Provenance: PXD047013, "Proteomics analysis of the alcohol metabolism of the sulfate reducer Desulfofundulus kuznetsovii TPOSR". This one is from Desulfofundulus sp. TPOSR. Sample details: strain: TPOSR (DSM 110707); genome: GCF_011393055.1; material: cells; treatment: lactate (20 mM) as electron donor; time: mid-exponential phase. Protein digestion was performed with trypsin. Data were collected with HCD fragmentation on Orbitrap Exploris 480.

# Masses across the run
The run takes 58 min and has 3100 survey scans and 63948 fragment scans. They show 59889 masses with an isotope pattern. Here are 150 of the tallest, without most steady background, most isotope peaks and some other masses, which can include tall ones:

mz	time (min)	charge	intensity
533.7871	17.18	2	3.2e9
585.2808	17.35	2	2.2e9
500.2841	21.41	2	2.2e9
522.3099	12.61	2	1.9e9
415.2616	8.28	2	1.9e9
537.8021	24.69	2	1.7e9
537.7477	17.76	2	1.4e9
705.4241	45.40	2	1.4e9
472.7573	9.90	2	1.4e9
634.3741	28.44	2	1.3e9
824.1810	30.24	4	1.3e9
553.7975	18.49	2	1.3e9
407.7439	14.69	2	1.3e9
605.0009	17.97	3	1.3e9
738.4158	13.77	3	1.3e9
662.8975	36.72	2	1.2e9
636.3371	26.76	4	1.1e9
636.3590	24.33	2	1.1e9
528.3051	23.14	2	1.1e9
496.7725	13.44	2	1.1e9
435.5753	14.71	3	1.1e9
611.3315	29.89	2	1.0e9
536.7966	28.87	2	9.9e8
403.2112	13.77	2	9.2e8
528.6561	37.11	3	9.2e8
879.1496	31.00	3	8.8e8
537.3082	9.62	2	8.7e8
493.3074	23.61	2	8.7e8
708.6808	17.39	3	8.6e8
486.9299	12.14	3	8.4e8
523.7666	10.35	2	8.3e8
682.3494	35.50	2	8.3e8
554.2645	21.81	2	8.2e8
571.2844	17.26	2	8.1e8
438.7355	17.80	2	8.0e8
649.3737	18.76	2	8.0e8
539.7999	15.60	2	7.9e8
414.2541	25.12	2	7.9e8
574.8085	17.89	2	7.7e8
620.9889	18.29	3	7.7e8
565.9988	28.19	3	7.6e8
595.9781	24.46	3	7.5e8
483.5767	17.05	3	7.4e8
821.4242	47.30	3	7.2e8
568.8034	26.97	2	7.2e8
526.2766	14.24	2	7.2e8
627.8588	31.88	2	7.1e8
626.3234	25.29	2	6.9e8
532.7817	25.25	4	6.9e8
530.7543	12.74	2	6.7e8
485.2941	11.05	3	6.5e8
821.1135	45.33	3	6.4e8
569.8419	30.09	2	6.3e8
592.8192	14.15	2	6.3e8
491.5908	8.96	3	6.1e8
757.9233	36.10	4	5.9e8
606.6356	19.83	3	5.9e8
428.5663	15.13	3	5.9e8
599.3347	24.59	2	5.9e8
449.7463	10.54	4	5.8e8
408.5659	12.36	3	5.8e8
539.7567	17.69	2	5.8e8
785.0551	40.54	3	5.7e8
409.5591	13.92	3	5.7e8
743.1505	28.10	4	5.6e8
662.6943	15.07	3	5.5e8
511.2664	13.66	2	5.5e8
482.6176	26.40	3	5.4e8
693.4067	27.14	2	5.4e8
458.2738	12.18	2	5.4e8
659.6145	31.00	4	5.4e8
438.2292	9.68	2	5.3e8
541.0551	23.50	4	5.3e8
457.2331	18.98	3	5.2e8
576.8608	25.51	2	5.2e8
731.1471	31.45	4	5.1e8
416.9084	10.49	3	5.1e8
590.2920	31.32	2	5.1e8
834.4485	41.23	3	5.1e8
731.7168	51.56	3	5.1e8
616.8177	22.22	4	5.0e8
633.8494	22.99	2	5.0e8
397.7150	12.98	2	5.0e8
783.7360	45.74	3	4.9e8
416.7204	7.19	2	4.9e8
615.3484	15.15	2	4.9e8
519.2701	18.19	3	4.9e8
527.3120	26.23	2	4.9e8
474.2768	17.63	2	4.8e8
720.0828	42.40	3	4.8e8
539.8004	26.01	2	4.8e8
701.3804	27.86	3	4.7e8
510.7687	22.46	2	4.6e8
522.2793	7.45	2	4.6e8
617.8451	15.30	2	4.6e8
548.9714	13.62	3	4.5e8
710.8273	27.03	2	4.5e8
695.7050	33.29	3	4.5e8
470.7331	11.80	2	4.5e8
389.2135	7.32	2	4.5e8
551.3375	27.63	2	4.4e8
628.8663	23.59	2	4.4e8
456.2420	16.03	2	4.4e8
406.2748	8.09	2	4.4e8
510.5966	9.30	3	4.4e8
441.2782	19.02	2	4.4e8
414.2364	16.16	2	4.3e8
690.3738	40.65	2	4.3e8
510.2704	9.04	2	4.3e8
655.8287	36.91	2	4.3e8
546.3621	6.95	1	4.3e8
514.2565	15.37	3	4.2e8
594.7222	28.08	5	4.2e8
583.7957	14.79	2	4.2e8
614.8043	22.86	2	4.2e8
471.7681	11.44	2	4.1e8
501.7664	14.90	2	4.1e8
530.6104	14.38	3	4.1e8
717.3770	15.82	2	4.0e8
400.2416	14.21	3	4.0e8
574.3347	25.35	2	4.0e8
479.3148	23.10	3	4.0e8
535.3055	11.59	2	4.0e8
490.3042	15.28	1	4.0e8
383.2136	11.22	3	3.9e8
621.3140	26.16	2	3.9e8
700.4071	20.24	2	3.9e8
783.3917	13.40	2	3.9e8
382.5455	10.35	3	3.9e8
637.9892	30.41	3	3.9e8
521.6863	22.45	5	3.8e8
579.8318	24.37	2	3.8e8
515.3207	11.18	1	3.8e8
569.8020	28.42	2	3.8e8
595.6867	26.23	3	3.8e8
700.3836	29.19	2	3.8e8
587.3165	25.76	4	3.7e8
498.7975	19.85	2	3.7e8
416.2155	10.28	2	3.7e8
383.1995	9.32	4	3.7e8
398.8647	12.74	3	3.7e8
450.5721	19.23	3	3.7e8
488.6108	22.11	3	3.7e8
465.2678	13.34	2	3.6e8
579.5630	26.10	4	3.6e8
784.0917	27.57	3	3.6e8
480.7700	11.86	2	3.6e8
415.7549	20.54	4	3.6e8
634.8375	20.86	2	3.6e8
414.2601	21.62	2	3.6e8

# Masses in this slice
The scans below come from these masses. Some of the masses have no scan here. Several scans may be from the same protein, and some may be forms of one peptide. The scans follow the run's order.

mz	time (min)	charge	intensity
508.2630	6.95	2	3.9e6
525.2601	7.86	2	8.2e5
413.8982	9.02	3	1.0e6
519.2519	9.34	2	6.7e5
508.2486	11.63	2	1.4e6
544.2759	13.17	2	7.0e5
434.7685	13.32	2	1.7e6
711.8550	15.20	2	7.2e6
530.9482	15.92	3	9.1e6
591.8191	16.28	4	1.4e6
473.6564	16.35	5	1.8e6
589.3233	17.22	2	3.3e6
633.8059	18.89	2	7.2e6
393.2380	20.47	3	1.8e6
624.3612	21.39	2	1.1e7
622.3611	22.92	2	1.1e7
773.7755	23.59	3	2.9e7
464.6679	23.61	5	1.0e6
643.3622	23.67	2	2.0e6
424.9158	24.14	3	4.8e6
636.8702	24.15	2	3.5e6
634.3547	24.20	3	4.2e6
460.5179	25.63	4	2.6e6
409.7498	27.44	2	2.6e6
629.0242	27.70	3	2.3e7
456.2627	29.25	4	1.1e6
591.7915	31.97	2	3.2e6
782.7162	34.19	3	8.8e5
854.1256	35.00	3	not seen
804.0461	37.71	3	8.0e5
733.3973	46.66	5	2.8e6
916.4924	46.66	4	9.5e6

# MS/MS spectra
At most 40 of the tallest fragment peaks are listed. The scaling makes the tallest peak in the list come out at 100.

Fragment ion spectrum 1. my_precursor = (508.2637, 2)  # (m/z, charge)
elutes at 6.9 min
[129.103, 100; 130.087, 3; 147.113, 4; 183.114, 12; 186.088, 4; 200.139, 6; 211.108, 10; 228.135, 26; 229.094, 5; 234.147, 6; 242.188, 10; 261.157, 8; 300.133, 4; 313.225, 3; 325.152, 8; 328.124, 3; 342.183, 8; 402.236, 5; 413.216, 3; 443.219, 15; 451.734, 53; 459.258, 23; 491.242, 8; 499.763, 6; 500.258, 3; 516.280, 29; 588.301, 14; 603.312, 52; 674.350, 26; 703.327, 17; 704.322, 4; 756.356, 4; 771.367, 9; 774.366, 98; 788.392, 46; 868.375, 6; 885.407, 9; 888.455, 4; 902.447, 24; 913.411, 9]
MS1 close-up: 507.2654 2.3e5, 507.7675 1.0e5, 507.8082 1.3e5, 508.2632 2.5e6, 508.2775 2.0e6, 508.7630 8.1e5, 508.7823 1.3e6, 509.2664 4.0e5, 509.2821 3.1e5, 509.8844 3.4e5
Match: LNNASGPTGGK (near certain, 99%)
Labelled peaks: 129.103 y1-H2O, 603.312 y7, 788.392 y9, 516.280 y6, 228.135 b2, 674.350 y8, 459.258 y5, 211.108 b2-NH3, 885.407 y10-NH3, 771.367 y9-NH3, 261.157 y3, 325.152 b3-NH3, 200.139 a2, 229.094 internal NN, 147.113 y1, 300.133 internal NNA, 186.088 internal NA, 130.087 y1-NH3, 413.216 b4
Probably co-isolated: IKADEGPASK [z=2] - 234.147 y2, 242.188 b2, 313.225 b3, 402.236 y4, 588.301 y6, 703.327 y7, 774.366 y8

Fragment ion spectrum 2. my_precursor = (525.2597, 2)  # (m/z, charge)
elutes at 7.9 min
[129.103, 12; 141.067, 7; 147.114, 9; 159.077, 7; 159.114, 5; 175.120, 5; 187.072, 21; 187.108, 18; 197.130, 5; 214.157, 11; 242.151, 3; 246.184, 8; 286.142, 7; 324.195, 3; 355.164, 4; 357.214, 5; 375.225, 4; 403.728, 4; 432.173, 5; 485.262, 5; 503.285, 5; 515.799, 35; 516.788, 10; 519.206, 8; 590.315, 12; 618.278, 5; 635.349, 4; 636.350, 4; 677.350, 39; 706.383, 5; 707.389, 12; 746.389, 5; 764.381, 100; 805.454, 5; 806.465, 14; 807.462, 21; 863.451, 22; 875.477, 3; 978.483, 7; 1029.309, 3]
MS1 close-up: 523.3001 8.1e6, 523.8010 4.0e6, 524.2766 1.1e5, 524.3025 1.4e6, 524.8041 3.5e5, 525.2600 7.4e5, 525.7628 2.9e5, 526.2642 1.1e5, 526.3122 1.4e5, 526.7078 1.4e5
Match: ADVSSSQEVK (near certain, 99%)
Labelled peaks: 764.381 y7, 677.350 y6, 863.451 y8, 187.072 b2, 187.108 internal VS, 129.103 y1-H2O, 590.315 y5, 147.114 y1, 246.184 y2, 978.483 y9, 286.142 b3, 159.077 a2, 503.285 y4, 432.173 internal SSQE, 357.214 y3-H2O, 159.114 internal VS-CO, 375.225 y3, 355.164 b4-H2O

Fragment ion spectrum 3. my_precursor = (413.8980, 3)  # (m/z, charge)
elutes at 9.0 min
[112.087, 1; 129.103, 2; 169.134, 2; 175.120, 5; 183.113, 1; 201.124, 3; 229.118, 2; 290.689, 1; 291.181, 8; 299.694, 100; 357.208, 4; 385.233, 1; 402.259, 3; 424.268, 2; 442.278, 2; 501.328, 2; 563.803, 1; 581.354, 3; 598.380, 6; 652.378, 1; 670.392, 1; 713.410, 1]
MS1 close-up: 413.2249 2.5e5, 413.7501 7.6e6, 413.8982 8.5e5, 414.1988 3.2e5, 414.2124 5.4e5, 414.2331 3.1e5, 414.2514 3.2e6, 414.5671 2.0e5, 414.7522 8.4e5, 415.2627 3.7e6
Match: LGAGEVYIVYR (very likely, 90%)
Labelled peaks: 175.120 y1, 357.208 y5²⁺, 563.803 y10²⁺, 713.410 y5, 112.087 imm R-NH3

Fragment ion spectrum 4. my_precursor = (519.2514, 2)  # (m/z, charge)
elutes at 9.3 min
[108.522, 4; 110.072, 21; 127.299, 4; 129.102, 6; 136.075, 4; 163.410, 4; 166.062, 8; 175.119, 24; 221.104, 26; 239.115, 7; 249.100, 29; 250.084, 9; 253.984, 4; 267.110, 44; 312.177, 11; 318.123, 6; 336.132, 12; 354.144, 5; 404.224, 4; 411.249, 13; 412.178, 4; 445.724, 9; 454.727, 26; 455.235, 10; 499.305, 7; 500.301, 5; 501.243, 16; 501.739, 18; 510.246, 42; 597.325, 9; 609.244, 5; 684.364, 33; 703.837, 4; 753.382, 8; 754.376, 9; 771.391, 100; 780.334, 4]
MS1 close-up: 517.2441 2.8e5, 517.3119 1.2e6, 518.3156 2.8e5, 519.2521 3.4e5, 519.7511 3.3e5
Match: EHSSWVHR (near certain, 99%)
Labelled peaks: 771.391 y6, 267.110 b2, 510.246 prec-H2O²⁺, 684.364 y5, 249.100 b2-H2O, 454.727 y7²⁺, 175.119 y1, 110.072 imm H, 411.249 y3, 336.132 b3-H2O, 312.177 y2, 445.724 y7-H2O²⁺, 597.325 y4, 754.376 y6-NH3, 753.382 y6-H2O, 239.115 a2, 354.144 b3, 609.244 b5-H2O

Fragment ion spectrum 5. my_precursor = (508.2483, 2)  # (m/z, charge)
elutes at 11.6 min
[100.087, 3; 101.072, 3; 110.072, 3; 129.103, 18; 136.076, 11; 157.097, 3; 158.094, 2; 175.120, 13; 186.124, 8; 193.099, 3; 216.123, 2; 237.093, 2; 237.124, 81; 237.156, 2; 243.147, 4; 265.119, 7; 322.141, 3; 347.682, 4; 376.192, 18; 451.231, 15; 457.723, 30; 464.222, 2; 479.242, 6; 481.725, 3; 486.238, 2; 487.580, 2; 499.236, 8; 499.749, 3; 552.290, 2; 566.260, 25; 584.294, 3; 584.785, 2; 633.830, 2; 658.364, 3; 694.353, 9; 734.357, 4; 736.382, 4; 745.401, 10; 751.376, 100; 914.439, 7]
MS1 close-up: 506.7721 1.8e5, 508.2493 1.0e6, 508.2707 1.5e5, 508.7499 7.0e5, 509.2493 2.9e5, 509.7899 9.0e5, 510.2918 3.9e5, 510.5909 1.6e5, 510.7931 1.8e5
Match: TYGKDFER (near certain, 99%)
Labelled peaks: 751.376 y6, 237.124 a2, 457.723 y7²⁺, 566.260 y4, 376.192 y6²⁺, 451.231 y3, 175.120 y1, 136.076 imm Y, 694.353 y5, 186.124 internal GK, 265.119 b2, 914.439 y7, 347.682 y5²⁺, 322.141 b3, 158.094 y1-NH3

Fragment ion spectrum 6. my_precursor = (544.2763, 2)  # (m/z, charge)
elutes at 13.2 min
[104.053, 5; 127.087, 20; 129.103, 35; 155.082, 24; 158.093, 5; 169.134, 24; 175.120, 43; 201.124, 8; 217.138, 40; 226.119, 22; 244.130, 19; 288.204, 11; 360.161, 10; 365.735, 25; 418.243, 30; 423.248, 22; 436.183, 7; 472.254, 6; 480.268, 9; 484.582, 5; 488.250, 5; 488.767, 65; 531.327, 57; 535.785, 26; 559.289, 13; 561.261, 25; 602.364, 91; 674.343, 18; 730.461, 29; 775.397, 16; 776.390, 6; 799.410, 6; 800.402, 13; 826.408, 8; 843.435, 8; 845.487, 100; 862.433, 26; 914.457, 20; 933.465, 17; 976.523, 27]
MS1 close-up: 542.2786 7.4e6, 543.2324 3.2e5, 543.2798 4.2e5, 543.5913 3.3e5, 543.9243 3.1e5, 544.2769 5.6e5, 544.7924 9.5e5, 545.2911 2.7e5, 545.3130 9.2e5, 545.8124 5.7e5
Match: GPASTIGEEAR (near certain, 99%)
Labelled peaks: 175.120 y1, 862.433 y8, 561.261 y5, 155.082 b2, 226.119 b3, 127.087 a2, 674.343 y6, 933.465 y9, 775.397 y7, 158.093 y1-NH3

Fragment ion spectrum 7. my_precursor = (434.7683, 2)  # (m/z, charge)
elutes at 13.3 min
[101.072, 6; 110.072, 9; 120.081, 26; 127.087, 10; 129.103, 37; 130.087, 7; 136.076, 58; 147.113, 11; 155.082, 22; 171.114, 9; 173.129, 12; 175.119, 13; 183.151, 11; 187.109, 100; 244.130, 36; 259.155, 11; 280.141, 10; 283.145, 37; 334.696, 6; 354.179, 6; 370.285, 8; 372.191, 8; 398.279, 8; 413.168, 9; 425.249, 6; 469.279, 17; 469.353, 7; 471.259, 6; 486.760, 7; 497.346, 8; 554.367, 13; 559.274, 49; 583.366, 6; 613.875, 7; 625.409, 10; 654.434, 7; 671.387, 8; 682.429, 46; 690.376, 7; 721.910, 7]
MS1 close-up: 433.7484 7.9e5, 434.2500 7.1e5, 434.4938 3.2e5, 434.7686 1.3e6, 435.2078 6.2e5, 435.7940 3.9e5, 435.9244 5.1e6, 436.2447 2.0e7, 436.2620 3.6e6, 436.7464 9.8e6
Match: KVAVVGAGPA (near certain, 99%)
Labelled peaks: 187.109 y2, 682.429 b8, 244.130 y3, 554.367 b6, 625.409 b7, 370.285 a4, 497.346 b5, 372.191 y5, 398.279 b4, 654.434 a8, 469.353 a5, 471.259 y6

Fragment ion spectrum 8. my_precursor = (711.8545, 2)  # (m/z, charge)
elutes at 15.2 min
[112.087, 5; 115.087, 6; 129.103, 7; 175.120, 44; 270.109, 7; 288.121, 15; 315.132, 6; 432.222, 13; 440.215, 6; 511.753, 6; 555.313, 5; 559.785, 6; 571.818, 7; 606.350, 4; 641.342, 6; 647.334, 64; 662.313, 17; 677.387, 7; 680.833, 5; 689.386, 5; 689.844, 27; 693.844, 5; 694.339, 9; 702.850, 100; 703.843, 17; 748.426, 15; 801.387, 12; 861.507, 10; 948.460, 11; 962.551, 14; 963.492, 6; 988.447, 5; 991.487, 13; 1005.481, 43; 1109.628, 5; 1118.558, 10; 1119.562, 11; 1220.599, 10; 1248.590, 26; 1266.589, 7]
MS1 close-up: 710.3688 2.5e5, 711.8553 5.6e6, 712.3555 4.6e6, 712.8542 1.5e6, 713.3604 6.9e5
Match: RAFGTLSEEEQR (long shot, 35%); else anything else (likely, 65%)
Labelled peaks: 702.850 prec-H2O²⁺, 175.120 y1, 1248.590 b11, 991.487 b9, 432.222 y3, 1220.599 a11, 963.492 a9, 112.087 imm R-NH3

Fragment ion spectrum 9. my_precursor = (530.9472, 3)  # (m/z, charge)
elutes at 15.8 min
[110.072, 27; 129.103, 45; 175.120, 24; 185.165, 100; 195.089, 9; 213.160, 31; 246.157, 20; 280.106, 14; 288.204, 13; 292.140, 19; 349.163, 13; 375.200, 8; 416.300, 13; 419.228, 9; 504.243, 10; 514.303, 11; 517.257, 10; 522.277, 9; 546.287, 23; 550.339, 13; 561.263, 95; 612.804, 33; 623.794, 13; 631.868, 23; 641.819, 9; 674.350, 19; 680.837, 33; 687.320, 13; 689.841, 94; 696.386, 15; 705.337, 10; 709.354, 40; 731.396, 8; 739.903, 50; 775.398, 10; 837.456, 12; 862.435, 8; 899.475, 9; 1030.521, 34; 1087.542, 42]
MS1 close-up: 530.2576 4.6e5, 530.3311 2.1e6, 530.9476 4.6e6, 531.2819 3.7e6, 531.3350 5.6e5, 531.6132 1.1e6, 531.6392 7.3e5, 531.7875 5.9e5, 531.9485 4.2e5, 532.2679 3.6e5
Against scan 6, the neutral mass is about 503.28 Da heavier. Shared peaks include that scan's y1, y5, y6, y7 and y8.
Match: VLPGHGPASTIGEEAR (near certain, 99%)
Labelled peaks: 185.165 a2, 561.263 y5, 689.841 y14²⁺, 1087.542 y11, 1030.521 y10, 612.804 y12²⁺, 680.837 y14-H2O²⁺, 213.160 b2, 110.072 imm H, 175.120 y1, 246.157 y2, 674.350 y6, 292.140 internal PGH, 349.163 internal PGHG, 775.398 y7, 517.257 internal PGHGPA, 504.243 y4, 899.475 b10-H2O, 195.089 internal GH, 862.435 y8, 375.200 y3

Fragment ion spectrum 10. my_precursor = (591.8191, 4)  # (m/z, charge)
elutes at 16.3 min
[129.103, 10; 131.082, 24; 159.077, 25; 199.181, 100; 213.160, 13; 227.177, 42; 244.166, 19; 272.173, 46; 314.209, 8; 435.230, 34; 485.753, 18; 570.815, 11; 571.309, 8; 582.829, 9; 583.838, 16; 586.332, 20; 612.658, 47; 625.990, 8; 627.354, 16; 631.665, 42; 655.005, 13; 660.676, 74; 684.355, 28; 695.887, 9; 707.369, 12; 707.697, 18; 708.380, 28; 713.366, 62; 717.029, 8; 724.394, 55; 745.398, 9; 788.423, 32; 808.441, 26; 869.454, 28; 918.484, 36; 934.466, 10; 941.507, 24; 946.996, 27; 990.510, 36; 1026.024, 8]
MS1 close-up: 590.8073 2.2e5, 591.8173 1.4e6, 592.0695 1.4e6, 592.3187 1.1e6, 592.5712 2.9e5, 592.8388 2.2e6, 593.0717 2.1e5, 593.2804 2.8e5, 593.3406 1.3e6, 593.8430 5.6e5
Match: ILSASGPYQGHLVRPSDGKEPR (near certain, 99%)
Labelled peaks: 199.181 a2, 660.676 y18³⁺, 713.366 y20³⁺, 724.394 y13²⁺, 612.658 b18³⁺, 272.173 y2, 227.177 b2, 631.665 y17³⁺, 918.484 b18²⁺, 990.510 y18²⁺, 788.423 y14²⁺, 684.355 y19³⁺, 946.996 y17²⁺, 159.077 internal SA, 131.082 internal SA-CO, 586.332 y5, 627.354 y11²⁺, 213.160 internal LV, 570.815 y10²⁺, 695.887 y12²⁺, 314.209 b3, 1026.024 y19²⁺

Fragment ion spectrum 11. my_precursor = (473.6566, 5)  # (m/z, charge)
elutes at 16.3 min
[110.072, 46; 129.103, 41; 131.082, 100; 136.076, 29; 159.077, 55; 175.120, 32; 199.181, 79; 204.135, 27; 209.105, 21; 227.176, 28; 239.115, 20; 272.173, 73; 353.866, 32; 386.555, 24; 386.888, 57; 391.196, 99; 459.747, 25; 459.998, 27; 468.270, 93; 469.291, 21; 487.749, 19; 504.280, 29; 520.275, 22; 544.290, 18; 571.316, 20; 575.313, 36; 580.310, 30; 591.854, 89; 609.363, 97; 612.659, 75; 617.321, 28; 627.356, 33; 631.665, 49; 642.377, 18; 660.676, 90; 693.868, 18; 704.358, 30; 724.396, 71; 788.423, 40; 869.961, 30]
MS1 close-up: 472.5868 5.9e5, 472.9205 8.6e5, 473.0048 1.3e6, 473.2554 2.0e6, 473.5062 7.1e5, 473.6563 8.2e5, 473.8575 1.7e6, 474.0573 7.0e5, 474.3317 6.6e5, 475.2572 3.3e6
Same neutral mass as scan 10, in a different charge state and at about the same time. Recurring here: that scan's b2, b18³⁺, y2, y11²⁺, y13²⁺, y14²⁺, y17³⁺ and y18³⁺.
Match: ILSASGPYQGHLVRPSDGKEPR (very likely, 90%)
Labelled peaks: 660.676 y18³⁺, 199.181 a2, 612.659 b18³⁺, 272.173 y2, 724.396 y13²⁺, 631.665 y17³⁺, 110.072 imm H, 788.423 y14²⁺, 627.356 y11²⁺, 175.120 y1, 580.310 y15³⁺, 869.961 y15²⁺, 136.076 imm Y, 227.176 b2

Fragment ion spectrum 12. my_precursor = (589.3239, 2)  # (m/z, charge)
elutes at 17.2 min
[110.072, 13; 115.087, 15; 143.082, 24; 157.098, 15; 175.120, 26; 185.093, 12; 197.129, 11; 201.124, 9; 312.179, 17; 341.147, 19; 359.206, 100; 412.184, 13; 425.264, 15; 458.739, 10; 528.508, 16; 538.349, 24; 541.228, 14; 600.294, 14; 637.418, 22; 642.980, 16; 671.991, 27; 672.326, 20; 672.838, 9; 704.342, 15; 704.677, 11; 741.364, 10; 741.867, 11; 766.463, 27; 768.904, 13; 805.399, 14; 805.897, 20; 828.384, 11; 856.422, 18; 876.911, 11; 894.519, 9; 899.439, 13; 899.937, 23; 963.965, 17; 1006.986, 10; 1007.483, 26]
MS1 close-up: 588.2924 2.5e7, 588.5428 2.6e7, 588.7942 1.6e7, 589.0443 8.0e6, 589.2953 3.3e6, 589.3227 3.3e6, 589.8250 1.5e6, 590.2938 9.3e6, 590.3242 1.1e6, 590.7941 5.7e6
Match: EAT(-18.01)GAEVLIHR (toss-up, 55%); else E(-18.01)ATGAEVLIHR (long shot, 30%)
Positional isomers that this scan does not fully resolve.
Labelled peaks under the best match: 766.463 y6, 175.120 y1, 538.349 y4, 637.418 y5, 341.147 b4, 312.179 y2, 425.264 y3, 541.228 b6, 110.072 imm H, 412.184 b5, 894.519 y8

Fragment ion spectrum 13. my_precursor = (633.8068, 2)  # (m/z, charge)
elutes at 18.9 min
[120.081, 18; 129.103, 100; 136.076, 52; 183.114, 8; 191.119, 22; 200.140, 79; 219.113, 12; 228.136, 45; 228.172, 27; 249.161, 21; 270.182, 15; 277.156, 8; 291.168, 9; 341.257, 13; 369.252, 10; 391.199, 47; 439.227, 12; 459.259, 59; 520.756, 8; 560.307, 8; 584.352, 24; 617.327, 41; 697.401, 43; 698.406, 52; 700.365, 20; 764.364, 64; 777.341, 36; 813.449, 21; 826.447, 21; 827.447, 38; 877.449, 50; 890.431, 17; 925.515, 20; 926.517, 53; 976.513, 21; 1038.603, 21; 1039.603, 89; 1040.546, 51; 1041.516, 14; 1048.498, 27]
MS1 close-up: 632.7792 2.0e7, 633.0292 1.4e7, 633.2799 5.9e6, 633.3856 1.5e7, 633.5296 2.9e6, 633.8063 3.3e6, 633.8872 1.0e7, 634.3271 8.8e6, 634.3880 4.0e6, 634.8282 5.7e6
Match: AFGTLSEEEQR (very likely, 90%)
Labelled peaks: 777.341 y6, 1048.498 y9, 191.119 a2, 120.081 imm F, 890.431 y7, 219.113 b2
Probably co-isolated: VKLVEPNTIPR [z=2] - 228.172 b2, 341.257 b3, 697.401 y6, 826.447 y7, 925.515 y8

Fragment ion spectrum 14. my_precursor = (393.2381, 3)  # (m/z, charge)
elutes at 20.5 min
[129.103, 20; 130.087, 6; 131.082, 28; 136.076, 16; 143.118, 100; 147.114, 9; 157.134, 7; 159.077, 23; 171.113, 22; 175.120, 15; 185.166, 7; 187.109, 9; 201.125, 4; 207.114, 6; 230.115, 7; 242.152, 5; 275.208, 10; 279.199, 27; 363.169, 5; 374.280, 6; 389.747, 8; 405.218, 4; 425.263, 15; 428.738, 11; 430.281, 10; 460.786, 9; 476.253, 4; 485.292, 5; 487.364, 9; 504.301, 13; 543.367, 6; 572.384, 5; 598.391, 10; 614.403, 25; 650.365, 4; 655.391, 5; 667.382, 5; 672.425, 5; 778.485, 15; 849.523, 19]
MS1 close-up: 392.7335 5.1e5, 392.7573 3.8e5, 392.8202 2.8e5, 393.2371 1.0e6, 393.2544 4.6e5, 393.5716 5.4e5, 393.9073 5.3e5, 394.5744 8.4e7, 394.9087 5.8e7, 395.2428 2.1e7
Match: GLSAAYQLVKK (near certain, 99%)
Labelled peaks: 143.118 a2, 131.082 internal SA-CO, 159.077 internal SA, 171.113 b2, 129.103 y1-H2O, 849.523 y7, 136.076 imm Y, 425.263 y7²⁺, 778.485 y6, 504.301 y9²⁺, 275.208 y2, 598.391 y5-NH3, 460.786 y8²⁺, 487.364 y4, 147.114 y1, 389.747 y6²⁺, 230.115 internal SAA, 374.280 y3, 130.087 y1-NH3, 363.169 internal AYQ, 242.152 internal QL, 201.125 internal LS, 476.253 internal AYQL, 405.218 internal YQL

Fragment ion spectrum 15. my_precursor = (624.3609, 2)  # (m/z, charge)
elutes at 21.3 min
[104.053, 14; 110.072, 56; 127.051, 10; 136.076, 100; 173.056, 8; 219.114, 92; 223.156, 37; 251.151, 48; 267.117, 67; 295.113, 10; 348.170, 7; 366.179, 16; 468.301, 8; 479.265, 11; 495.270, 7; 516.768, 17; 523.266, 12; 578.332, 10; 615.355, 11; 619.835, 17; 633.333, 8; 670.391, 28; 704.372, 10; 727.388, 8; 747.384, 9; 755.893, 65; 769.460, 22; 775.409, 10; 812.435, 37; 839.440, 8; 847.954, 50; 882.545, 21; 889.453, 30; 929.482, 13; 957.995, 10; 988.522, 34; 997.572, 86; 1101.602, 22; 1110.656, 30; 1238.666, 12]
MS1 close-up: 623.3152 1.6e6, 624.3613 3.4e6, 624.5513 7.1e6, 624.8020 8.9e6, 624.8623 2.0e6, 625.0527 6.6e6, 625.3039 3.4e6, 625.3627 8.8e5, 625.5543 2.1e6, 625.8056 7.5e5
Match: HLDLVTTPVPR (near certain, 99%)
Labelled peaks: 997.572 y9, 110.072 imm H, 251.151 b2, 223.156 a2, 1110.656 y10, 670.391 y6, 769.460 y7, 882.545 y8, 366.179 b3, 479.265 b4, 615.355 prec-H2O²⁺, 578.332 b5, 348.170 b3-H2O

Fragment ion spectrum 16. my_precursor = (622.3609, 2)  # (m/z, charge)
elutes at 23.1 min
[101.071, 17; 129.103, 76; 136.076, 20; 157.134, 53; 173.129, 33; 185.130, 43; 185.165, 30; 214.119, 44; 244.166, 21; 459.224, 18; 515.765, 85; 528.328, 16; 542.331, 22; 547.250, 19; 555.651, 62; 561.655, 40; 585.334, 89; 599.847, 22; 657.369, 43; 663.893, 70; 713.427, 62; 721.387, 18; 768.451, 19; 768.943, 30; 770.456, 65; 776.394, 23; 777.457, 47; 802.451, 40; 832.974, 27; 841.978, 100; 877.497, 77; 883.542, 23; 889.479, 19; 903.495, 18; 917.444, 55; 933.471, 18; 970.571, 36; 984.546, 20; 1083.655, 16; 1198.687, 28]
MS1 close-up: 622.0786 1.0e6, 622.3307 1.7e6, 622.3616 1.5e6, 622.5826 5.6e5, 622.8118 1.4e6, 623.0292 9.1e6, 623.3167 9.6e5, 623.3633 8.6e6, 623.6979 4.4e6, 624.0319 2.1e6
Match: VIQTPMVSAVAK (toss-up, 60%); else anything else (toss-up, 40%)
Labelled peaks: 129.103 y1-H2O, 802.451 y8, 185.165 a2, 903.495 y9, 101.071 imm Q
Probably co-isolated: LAEQVKDLSIIERQPK [z=3] - 185.130 b2, 244.166 y2, 528.328 y4, 657.369 y5, 770.456 y6, 883.542 y7, 970.571 y8, 1083.655 y9

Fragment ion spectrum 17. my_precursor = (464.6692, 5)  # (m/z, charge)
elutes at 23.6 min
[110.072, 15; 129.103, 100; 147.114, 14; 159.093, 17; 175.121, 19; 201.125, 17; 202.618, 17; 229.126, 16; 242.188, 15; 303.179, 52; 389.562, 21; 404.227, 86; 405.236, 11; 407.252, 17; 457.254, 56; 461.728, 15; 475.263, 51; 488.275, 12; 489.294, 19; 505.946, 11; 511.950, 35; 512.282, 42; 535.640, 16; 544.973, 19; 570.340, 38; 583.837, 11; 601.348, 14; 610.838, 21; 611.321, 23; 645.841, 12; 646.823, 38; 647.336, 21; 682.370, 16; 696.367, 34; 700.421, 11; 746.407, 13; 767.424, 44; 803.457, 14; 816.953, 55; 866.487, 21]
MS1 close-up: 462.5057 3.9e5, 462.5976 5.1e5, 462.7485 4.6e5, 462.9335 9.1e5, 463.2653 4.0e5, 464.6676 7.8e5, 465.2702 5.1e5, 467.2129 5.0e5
Match: IKTPEKELEISHGAVVLATGAR (very likely, 90%)
Labelled peaks: 404.227 y4, 457.254 y5-H2O, 816.953 b15²⁺, 303.179 y3, 475.263 y5, 767.424 b14²⁺, 512.282 b14³⁺ 13C, 570.340 y6-H2O, 511.950 b14³⁺, 866.487 b16²⁺, 544.973 b15³⁺, 175.121 y1, 201.125 internal IS, 202.618 y4²⁺, 229.126 y2-NH3, 682.370 y14-NH3²⁺, 242.188 b2, 110.072 imm H, 488.275 b13³⁺

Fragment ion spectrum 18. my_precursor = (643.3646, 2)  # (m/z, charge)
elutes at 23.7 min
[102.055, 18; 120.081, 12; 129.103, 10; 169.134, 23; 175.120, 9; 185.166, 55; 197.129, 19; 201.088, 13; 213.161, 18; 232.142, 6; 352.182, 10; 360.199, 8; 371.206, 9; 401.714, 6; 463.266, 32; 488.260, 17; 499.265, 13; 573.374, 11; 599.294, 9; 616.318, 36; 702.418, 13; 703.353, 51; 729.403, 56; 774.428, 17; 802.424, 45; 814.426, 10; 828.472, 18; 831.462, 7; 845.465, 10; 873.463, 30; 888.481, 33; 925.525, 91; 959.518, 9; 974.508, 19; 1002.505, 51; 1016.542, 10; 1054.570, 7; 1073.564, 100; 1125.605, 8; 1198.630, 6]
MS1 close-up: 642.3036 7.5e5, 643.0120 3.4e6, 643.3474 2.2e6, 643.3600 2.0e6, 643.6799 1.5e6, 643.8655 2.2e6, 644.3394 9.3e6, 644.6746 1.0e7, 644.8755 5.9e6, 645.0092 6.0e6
Match: LVGGAGEETILAR (near certain, 99%)
Labelled peaks: 1073.564 y11, 185.166 a2, 888.481 y8, 213.161 b2, 102.055 imm E, 702.418 y6, 573.374 y5, 1016.542 y10, 175.120 y1, 959.518 y9, 831.462 y7
Probably co-isolated: RVDQFGVAEPVIQQQGR [z=3] - 232.142 y2, 360.199 y3, 371.206 b3, 488.260 y4, 499.265 b4, 616.318 y5, 703.353 b6, 729.403 y6, 802.424 b7, 828.472 y7, 873.463 b8, 925.525 y8, 1002.505 b9, 1054.570 y9, 1125.605 y10, 1198.630 b11

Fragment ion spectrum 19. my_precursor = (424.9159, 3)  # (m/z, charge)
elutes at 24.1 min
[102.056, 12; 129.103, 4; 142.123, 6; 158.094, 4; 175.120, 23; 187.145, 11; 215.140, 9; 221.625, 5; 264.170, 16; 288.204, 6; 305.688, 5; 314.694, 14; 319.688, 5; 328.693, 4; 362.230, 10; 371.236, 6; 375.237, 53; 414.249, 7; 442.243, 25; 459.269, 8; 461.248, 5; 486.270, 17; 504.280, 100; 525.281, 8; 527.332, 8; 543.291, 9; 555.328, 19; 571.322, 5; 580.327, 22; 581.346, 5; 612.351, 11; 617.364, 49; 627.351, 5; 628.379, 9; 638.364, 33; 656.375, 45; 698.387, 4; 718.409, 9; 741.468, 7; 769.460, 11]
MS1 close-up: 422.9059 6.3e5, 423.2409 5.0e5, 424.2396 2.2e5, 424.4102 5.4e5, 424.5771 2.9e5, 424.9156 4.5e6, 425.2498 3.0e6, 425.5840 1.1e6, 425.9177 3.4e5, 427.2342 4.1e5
Match: LGRDITLESLR (near certain, 99%)
Labelled peaks: 504.280 y4, 375.237 y3, 617.364 y5, 656.375 b6, 638.364 b6-H2O, 442.243 b4, 175.120 y1, 580.327 y10²⁺, 555.328 b5, 486.270 y4-H2O, 102.056 imm E, 769.460 b7, 187.145 internal IT-CO, 628.379 a6, 215.140 internal IT, 718.409 y6, 527.332 a5, 414.249 a4, 741.468 a7, 288.204 y2, 221.625 b4²⁺, 571.322 y10-H2O²⁺, 319.688 b6-H2O²⁺, 328.693 b6²⁺, 158.094 y1-NH3

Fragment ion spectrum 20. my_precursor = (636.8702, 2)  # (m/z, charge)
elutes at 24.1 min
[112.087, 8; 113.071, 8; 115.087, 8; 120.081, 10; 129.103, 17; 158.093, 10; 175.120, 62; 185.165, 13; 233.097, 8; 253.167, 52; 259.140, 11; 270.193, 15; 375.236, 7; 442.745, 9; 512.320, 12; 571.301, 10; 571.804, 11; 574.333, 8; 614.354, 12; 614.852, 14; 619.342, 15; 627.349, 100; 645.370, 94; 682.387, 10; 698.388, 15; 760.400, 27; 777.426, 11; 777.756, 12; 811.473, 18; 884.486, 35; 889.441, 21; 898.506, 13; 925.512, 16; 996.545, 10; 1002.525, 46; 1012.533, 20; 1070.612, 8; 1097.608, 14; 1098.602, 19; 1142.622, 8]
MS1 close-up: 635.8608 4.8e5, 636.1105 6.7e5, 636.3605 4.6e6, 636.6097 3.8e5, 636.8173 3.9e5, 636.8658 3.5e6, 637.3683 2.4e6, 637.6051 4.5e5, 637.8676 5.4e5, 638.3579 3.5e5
Match: LGRDITLESLR (toss-up, 60%); else anything else (toss-up, 40%)
Labelled peaks: 175.120 y1, 1098.602 b10, 898.506 b8, 571.804 y10-NH3²⁺, 158.093 y1-NH3, 112.087 imm R-NH3, 1142.622 y10-NH3, 375.236 y3
Probably co-isolated: LRIEDALNATR [z=2] - 270.193 b2, 512.320 b4, 574.333 y5, 627.349 b5, 645.370 y6, 811.473 b7, 889.441 y8, 925.512 b8, 996.545 b9, 1002.525 y9

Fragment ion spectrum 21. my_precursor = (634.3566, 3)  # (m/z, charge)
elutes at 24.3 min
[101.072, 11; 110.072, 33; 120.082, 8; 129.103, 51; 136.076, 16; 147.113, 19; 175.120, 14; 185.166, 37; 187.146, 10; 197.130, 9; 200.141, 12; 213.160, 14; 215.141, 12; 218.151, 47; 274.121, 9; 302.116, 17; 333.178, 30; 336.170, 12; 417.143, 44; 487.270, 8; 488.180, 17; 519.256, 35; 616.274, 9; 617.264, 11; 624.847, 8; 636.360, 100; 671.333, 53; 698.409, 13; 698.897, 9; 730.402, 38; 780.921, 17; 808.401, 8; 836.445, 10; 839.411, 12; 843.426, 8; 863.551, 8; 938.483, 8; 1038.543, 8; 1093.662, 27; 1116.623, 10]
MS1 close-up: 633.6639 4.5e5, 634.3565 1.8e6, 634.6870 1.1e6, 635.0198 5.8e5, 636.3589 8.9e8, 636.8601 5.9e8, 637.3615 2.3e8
Match: VIQTPM(+15.99)VSAVAKDGIEVK (toss-up, 40%); else anything else (toss-up, 60%)
Labelled peaks: 129.103 y1-H2O, 730.402 y14²⁺, 185.166 a2, 147.113 y1, 780.921 y15²⁺, 213.160 b2, 101.072 imm Q, 836.445 y16-NH3²⁺, 1116.623 y11

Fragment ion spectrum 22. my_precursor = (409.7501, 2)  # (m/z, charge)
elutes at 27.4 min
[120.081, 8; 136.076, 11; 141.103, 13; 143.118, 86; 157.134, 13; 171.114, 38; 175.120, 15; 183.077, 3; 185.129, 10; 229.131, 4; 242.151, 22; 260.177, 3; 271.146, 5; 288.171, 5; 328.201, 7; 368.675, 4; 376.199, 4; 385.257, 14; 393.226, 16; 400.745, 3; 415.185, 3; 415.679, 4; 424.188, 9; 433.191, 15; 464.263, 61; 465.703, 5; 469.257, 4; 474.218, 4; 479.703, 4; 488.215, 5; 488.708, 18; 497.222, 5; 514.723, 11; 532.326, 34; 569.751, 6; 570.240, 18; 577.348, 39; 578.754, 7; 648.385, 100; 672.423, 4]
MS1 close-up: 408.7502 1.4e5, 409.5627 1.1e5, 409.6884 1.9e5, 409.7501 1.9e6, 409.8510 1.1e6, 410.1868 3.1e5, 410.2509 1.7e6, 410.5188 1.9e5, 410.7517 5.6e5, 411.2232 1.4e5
Match: GIALAFAR (near certain, 99%)
Labelled peaks: 648.385 y6, 143.118 a2, 464.263 y4, 577.348 y5, 171.114 b2, 242.151 b3, 393.226 y3, 175.120 y1, 157.134 internal IA-CO, 185.129 internal IA, 120.081 imm F, 229.131 y2-NH3, 376.199 y3-NH3, 400.745 prec-H2O²⁺

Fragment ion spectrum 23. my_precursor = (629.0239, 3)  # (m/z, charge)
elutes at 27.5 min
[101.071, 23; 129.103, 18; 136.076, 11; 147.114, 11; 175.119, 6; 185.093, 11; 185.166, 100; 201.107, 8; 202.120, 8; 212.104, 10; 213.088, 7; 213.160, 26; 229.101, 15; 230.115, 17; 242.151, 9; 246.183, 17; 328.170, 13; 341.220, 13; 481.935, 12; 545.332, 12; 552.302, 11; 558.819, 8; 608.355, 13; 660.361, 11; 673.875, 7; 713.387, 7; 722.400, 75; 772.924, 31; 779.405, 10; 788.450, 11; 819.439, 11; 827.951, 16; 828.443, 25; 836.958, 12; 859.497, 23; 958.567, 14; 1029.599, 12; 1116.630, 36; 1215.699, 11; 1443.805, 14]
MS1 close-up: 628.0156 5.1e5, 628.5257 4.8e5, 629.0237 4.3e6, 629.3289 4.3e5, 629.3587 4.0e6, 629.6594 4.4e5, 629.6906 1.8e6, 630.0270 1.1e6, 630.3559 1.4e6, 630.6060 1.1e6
Match: VIQTPMVSAVAKDGIEVK (near certain, 99%)
Labelled peaks: 185.166 a2, 722.400 y14²⁺, 1116.630 y11, 772.924 y15²⁺, 213.160 b2, 828.443 y16-NH3²⁺, 859.497 y8, 101.071 imm Q, 129.103 y1-H2O, 230.115 internal QT, 246.183 y2, 827.951 y16-H2O²⁺, 229.101 internal PM, 1443.805 y14, 958.567 y9, 341.220 b3, 328.170 internal PMV, 608.355 y12²⁺, 545.332 y5, 836.958 y16²⁺, 1029.599 y10, 1215.699 y12, 788.450 y7, 147.114 y1, 660.361 y6, 212.104 internal QT-H2O, 242.151 internal IQ, 558.819 y11²⁺, 201.107 internal PM-CO, 202.120 internal QT-CO, 673.875 y13²⁺

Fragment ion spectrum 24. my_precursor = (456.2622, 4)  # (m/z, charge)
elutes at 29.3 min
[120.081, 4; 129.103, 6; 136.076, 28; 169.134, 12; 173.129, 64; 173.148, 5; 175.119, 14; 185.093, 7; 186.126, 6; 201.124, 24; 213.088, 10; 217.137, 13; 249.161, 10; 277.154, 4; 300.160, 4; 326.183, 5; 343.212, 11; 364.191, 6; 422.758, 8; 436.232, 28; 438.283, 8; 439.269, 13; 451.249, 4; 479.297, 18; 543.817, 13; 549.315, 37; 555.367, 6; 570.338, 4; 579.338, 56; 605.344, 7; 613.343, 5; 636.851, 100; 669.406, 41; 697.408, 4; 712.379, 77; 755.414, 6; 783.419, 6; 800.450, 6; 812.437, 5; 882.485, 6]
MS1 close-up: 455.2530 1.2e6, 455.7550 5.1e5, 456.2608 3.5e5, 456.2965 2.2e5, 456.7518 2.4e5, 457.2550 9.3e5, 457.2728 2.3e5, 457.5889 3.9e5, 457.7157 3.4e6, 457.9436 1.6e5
Match: TVIDAIAAGKVAAESIHR (very likely, 90%)
Labelled peaks: 712.379 y6, 173.129 a2, 201.124 b2, 175.119 y1, 605.344 y12²⁺, 882.485 y8, 783.419 y7, 697.408 y14²⁺, 300.160 internal IDA

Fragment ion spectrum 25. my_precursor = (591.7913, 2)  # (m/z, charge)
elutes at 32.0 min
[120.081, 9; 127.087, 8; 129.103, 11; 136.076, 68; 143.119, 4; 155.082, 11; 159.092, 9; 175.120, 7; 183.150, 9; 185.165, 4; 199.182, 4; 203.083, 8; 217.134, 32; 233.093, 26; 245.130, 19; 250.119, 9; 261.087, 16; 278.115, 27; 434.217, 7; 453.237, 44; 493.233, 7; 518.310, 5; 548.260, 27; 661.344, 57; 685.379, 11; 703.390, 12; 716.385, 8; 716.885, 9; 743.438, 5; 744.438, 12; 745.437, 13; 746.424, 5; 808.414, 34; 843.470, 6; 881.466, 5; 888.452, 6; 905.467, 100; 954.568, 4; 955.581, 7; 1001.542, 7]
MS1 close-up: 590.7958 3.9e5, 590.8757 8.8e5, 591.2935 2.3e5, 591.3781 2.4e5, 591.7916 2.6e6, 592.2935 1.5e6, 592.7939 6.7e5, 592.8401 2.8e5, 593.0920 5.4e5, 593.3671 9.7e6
Match: YNPFLNGRW(+15.99) (likely, 70%); else anything else (long shot, 30%)
Labelled peaks: 905.467 y7, 136.076 imm Y, 661.344 y5, 453.237 y7²⁺, 808.414 y6, 217.134 internal PF-CO, 548.260 y4, 278.115 b2, 245.130 internal PF, 261.087 b2-NH3, 685.379 internal PFLNGR, 250.119 a2, 120.081 imm F, 159.092 imm W, 203.083 y1-H2O, 434.217 y3

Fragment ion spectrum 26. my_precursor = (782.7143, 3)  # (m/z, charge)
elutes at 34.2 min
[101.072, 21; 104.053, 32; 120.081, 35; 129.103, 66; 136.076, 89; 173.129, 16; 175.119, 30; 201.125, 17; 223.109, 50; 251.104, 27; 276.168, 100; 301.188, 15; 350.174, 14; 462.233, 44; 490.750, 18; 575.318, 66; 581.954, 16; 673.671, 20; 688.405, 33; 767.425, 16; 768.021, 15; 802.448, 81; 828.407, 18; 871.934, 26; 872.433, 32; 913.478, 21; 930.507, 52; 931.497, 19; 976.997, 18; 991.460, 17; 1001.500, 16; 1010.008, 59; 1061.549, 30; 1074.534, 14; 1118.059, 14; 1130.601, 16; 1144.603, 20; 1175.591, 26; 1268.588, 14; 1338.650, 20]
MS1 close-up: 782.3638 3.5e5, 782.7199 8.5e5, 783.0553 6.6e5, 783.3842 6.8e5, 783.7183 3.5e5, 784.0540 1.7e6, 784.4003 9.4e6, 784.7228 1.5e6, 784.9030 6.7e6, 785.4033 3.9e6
Match: QGKLGVM(+15.99)DYYNMQNLLADTR (near certain, 99%)
Labelled peaks: 276.168 y2, 136.076 imm Y, 802.448 y7, 575.318 y5, 930.507 y8, 223.109 y4-NH3²⁺, 462.233 y4, 688.405 y6, 104.053 imm M, 175.119 y1, 1061.549 y9, 1175.591 y10, 913.478 y8-NH3, 101.072 a1, 1338.650 y11, 991.460 b9-NH3

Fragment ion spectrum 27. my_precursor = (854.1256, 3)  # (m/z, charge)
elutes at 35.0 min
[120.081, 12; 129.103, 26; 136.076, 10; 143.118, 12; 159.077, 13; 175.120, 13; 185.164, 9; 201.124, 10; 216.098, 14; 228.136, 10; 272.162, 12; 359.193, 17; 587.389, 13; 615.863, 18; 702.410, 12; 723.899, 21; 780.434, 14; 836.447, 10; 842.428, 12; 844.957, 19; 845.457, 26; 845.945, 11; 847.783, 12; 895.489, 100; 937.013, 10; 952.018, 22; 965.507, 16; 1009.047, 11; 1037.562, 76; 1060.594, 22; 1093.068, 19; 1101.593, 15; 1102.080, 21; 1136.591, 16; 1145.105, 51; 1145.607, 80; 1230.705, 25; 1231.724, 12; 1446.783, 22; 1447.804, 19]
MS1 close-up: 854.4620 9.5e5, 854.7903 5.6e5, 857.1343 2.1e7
Match: TGISQGNITEITDGLTEKDLVVTR (near certain, 99%)
Labelled peaks: 895.489 y16²⁺, 1145.607 y21²⁺ 13C, 1037.562 y19²⁺, 1145.105 y21²⁺, 845.457 y15²⁺ 13C, 1230.705 y11, 952.018 y17²⁺, 1060.594 y9, 1446.783 y13, 723.899 y13²⁺, 1093.068 y20-NH3²⁺, 844.957 y15²⁺, 615.863 y11²⁺, 359.193 b4, 1136.591 y21-NH3²⁺, 1101.593 y20²⁺, 780.434 y14²⁺, 216.098 internal SQ, 175.120 y1, 587.389 y5, 159.077 b2, 702.410 y6, 272.162 b3, 1009.047 y18²⁺, 836.447 y15-NH3²⁺, 201.124 internal IS, 228.136 internal NI

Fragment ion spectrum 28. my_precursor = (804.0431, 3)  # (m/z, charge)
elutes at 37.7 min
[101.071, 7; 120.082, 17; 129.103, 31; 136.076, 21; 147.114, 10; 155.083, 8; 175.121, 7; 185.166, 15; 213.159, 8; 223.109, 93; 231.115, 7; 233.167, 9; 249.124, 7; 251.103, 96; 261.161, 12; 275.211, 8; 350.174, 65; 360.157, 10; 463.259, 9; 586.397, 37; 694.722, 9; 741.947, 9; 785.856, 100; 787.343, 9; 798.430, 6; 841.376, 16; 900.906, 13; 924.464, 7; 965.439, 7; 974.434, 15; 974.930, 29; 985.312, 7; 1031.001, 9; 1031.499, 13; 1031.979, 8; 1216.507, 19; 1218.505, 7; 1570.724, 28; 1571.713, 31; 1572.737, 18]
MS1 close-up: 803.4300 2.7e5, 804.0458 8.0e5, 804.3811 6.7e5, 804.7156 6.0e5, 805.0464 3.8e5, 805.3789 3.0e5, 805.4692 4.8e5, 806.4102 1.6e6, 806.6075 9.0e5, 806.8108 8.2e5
Match: not identified

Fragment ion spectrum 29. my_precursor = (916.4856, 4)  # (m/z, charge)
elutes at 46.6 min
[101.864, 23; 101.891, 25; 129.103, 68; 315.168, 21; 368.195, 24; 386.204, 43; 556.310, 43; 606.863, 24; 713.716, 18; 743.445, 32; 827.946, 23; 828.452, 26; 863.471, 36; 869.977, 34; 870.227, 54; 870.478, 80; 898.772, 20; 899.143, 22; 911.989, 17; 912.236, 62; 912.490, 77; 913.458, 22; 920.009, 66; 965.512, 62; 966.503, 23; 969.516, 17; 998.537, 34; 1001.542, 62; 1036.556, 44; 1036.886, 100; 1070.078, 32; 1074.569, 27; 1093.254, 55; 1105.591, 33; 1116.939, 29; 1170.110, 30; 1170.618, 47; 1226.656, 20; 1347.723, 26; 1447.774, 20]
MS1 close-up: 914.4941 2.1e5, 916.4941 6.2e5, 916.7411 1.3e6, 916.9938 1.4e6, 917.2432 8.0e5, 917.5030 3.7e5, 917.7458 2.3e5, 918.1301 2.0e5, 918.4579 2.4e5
Match: ADKAGLNVTVNQLEAHYLAGGNVDRVVDALIAAER (very likely, 90%)
Labelled peaks: 1036.886 y29³⁺ 13C, 870.478 b9, 912.490 prec-NH3⁴⁺ 13C, 920.009 y18²⁺, 1001.542 y19²⁺, 912.236 prec-NH3⁴⁺, 965.512 y27³⁺, 1093.254 y31³⁺, 870.227 y33⁴⁺ 13C, 1170.618 y22²⁺ 13C, 1036.556 y29³⁺, 386.204 b4, 556.310 b6, 863.471 y17²⁺, 998.537 y28³⁺, 869.977 y33⁴⁺, 1105.591 y21²⁺, 1070.078 y20²⁺, 743.445 y7, 1170.110 y22²⁺, 1116.939 y32³⁺, 1347.723 y25²⁺, 828.452 y16²⁺ 13C, 368.195 b4-H2O, 606.863 y11²⁺, 827.946 y16²⁺, 315.168 b3, 1226.656 y23²⁺, 1447.774 y27²⁺, 713.716 y20³⁺, 969.516 b18²⁺, 911.989 prec-H2O⁴⁺

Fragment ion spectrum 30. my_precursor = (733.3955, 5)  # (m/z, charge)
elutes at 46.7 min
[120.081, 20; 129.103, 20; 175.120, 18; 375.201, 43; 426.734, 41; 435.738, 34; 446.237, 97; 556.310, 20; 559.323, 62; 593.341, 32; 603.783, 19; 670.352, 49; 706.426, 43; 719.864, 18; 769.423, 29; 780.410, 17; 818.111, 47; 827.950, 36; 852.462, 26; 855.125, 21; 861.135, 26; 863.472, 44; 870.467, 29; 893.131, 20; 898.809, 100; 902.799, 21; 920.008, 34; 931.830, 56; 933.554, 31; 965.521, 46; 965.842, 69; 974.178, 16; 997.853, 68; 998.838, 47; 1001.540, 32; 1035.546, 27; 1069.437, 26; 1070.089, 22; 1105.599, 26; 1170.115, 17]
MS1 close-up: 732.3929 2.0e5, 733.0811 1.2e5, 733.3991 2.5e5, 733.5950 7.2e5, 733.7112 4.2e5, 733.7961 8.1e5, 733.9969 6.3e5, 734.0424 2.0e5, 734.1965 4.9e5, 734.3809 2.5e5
The same neutral mass as scan 29, at another charge and at about the same time. The peaks in common include that scan's y16²⁺, y17²⁺, y18²⁺, y19²⁺, y20²⁺, y21²⁺, y22²⁺ and y27³⁺.
Match: ADKAGLNVTVNQLEAHYLAGGNVDRVVDALIAAER (near certain, 99%)
Labelled peaks: 898.809 y25³⁺, 446.237 y4, 997.853 b29³⁺, 559.323 y5, 931.830 y26³⁺, 670.352 b7, 818.111 y23³⁺, 965.521 y27³⁺, 863.472 y17²⁺, 375.201 y3, 426.734 b9-H2O²⁺, 827.950 y16²⁺, 435.738 b9²⁺, 920.008 y18²⁺, 1001.540 y19²⁺, 870.467 b9, 769.423 b8, 1035.546 b30³⁺, 1105.599 y21²⁺, 852.462 b9-H2O, 1070.089 y20²⁺, 902.799 b26³⁺, 556.310 b6, 175.120 y1, 780.410 y22³⁺, 1170.115 y22²⁺, 974.178 b28³⁺

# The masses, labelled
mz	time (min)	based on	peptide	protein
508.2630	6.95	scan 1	LNNASGPTGGK	Heterodisulfide reductase subunit A (A0A1M6DHM5)
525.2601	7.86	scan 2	ADVSSSQEVK	SDR family oxidoreductase (A0A6N7IU84)
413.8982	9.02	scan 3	LGAGEVYIVYR	NADPH-dependent glutamate synthase beta chain (A0A1M6CWT1)
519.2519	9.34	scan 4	EHSSWVHR	NADPH-dependent glutamate synthase beta chain (A0A1M6CWT1)
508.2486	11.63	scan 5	TYGKDFER	NADPH-dependent glutamate synthase beta chain (A0A1M6CWT1)
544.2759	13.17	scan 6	GPASTIGEEAR	Glyoxylase, beta-lactamase superfamily II (A0A1M6IEQ9)
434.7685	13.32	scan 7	KVAVVGAGPA	a variant or close relative of NADPH-dependent glutamate synthase beta chain (A0A1M6CWT1)
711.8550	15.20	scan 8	RAFGTLSEEEQR (only a guess)	Flagellar motor switch protein FliN/FliY (A0A1M6FUP9), if the peptide is right
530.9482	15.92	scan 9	VLPGHGPASTIGEEAR	Glyoxylase, beta-lactamase superfamily II (A0A1M6IEQ9)
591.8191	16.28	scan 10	ILSASGPYQGHLVRPSDGKEPR	NADPH-dependent glutamate synthase beta chain (A0A1M6CWT1)
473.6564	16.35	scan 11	ILSASGPYQGHLVRPSDGKEPR	NADPH-dependent glutamate synthase beta chain (A0A1M6CWT1)
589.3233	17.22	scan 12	EAT(-18.01)GAEVLIHR (site uncertain)	Glyoxylase, beta-lactamase superfamily II (A0A1M6IEQ9)
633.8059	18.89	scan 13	AFGTLSEEEQR	Flagellar motor switch protein FliN/FliY (A0A1M6FUP9)
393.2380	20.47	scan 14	GLSAAYQLVKK	NADPH-dependent glutamate synthase beta chain (A0A1M6CWT1)
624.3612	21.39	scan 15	HLDLVTTPVPR	SDR family oxidoreductase (A0A6N7IU84)
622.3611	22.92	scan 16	VIQTPMVSAVAK (uncertain)	floA, if the peptide is right
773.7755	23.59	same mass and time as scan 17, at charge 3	IKTPEKELEISHGAVVLATGAR	NADPH-dependent glutamate synthase beta chain (A0A1M6CWT1)
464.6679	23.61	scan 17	IKTPEKELEISHGAVVLATGAR	NADPH-dependent glutamate synthase beta chain (A0A1M6CWT1)
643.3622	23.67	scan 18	LVGGAGEETILAR	floA
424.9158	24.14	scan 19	LGRDITLESLR	NADPH-dependent glutamate synthase beta chain (A0A1M6CWT1)
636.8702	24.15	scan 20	LGRDITLESLR (uncertain)	NADPH-dependent glutamate synthase beta chain (A0A1M6CWT1), if the peptide is right
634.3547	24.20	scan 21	VIQTPM(+15.99)VSAVAKDGIEVK (only a guess)	floA, if the peptide is right
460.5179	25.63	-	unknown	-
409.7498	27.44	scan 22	GIALAFAR	SDR family oxidoreductase (A0A6N7IU84)
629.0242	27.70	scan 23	VIQTPMVSAVAKDGIEVK	floA
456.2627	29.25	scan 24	TVIDAIAAGKVAAESIHR	NADPH-dependent glutamate synthase beta chain (A0A1M6CWT1)
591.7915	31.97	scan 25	YNPFLNGRW(+15.99) (uncertain)	Glyoxylase, beta-lactamase superfamily II (A0A1M6IEQ9), if the peptide is right
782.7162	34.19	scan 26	QGKLGVM(+15.99)DYYNMQNLLADTR	floA
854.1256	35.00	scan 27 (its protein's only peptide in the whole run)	TGISQGNITEITDGLTEKDLVVTR	RND family efflux transporter, MFP subunit (A0A1M6CPY6) (rests on one peptide)
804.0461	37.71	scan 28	unknown	-
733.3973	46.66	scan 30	ADKAGLNVTVNQLEAHYLAGGNVDRVVDALIAAER	floA
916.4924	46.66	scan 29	ADKAGLNVTVNQLEAHYLAGGNVDRVVDALIAAER	floA

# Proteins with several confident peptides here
- Scans 2, 15 and 22: 3 peptides of SDR family oxidoreductase (GFC01_15740, A0A6N7IU84, Desulfofundulus thermobenzoicus). These scans cover residues 20-27, 61-70 and 106-116 of its 275 residues.
- Scans 3, 4, 5, 7, 10, 11, 14, 17, 19 and 24: 9 peptides of NADPH-dependent glutamate synthase beta chain (SAMN02745219_00786, A0A1M6CWT1, Desulfofundulus thermosubterraneus) or of its close relatives. Scan 20 may belong here too.
- Scans 6, 9 and 12: 3 peptides of Glyoxylase, beta-lactamase superfamily II (SAMN02745219_02307, A0A1M6IEQ9, Desulfofundulus thermosubterraneus). These scans cover residues 70-80 and 185-200 of its 209 residues. Scan 25 may belong here too.
- Scans 18, 23, 26, 29 and 30: 4 peptides of Flotillin-like protein FloA (floA, A0A1M6AAI3, Desulfofundulus thermosubterraneus). These scans cover residues 67-101, 133-150, 164-176 and 294-313 of its 338 residues. Scans 16 and 21 may belong here too.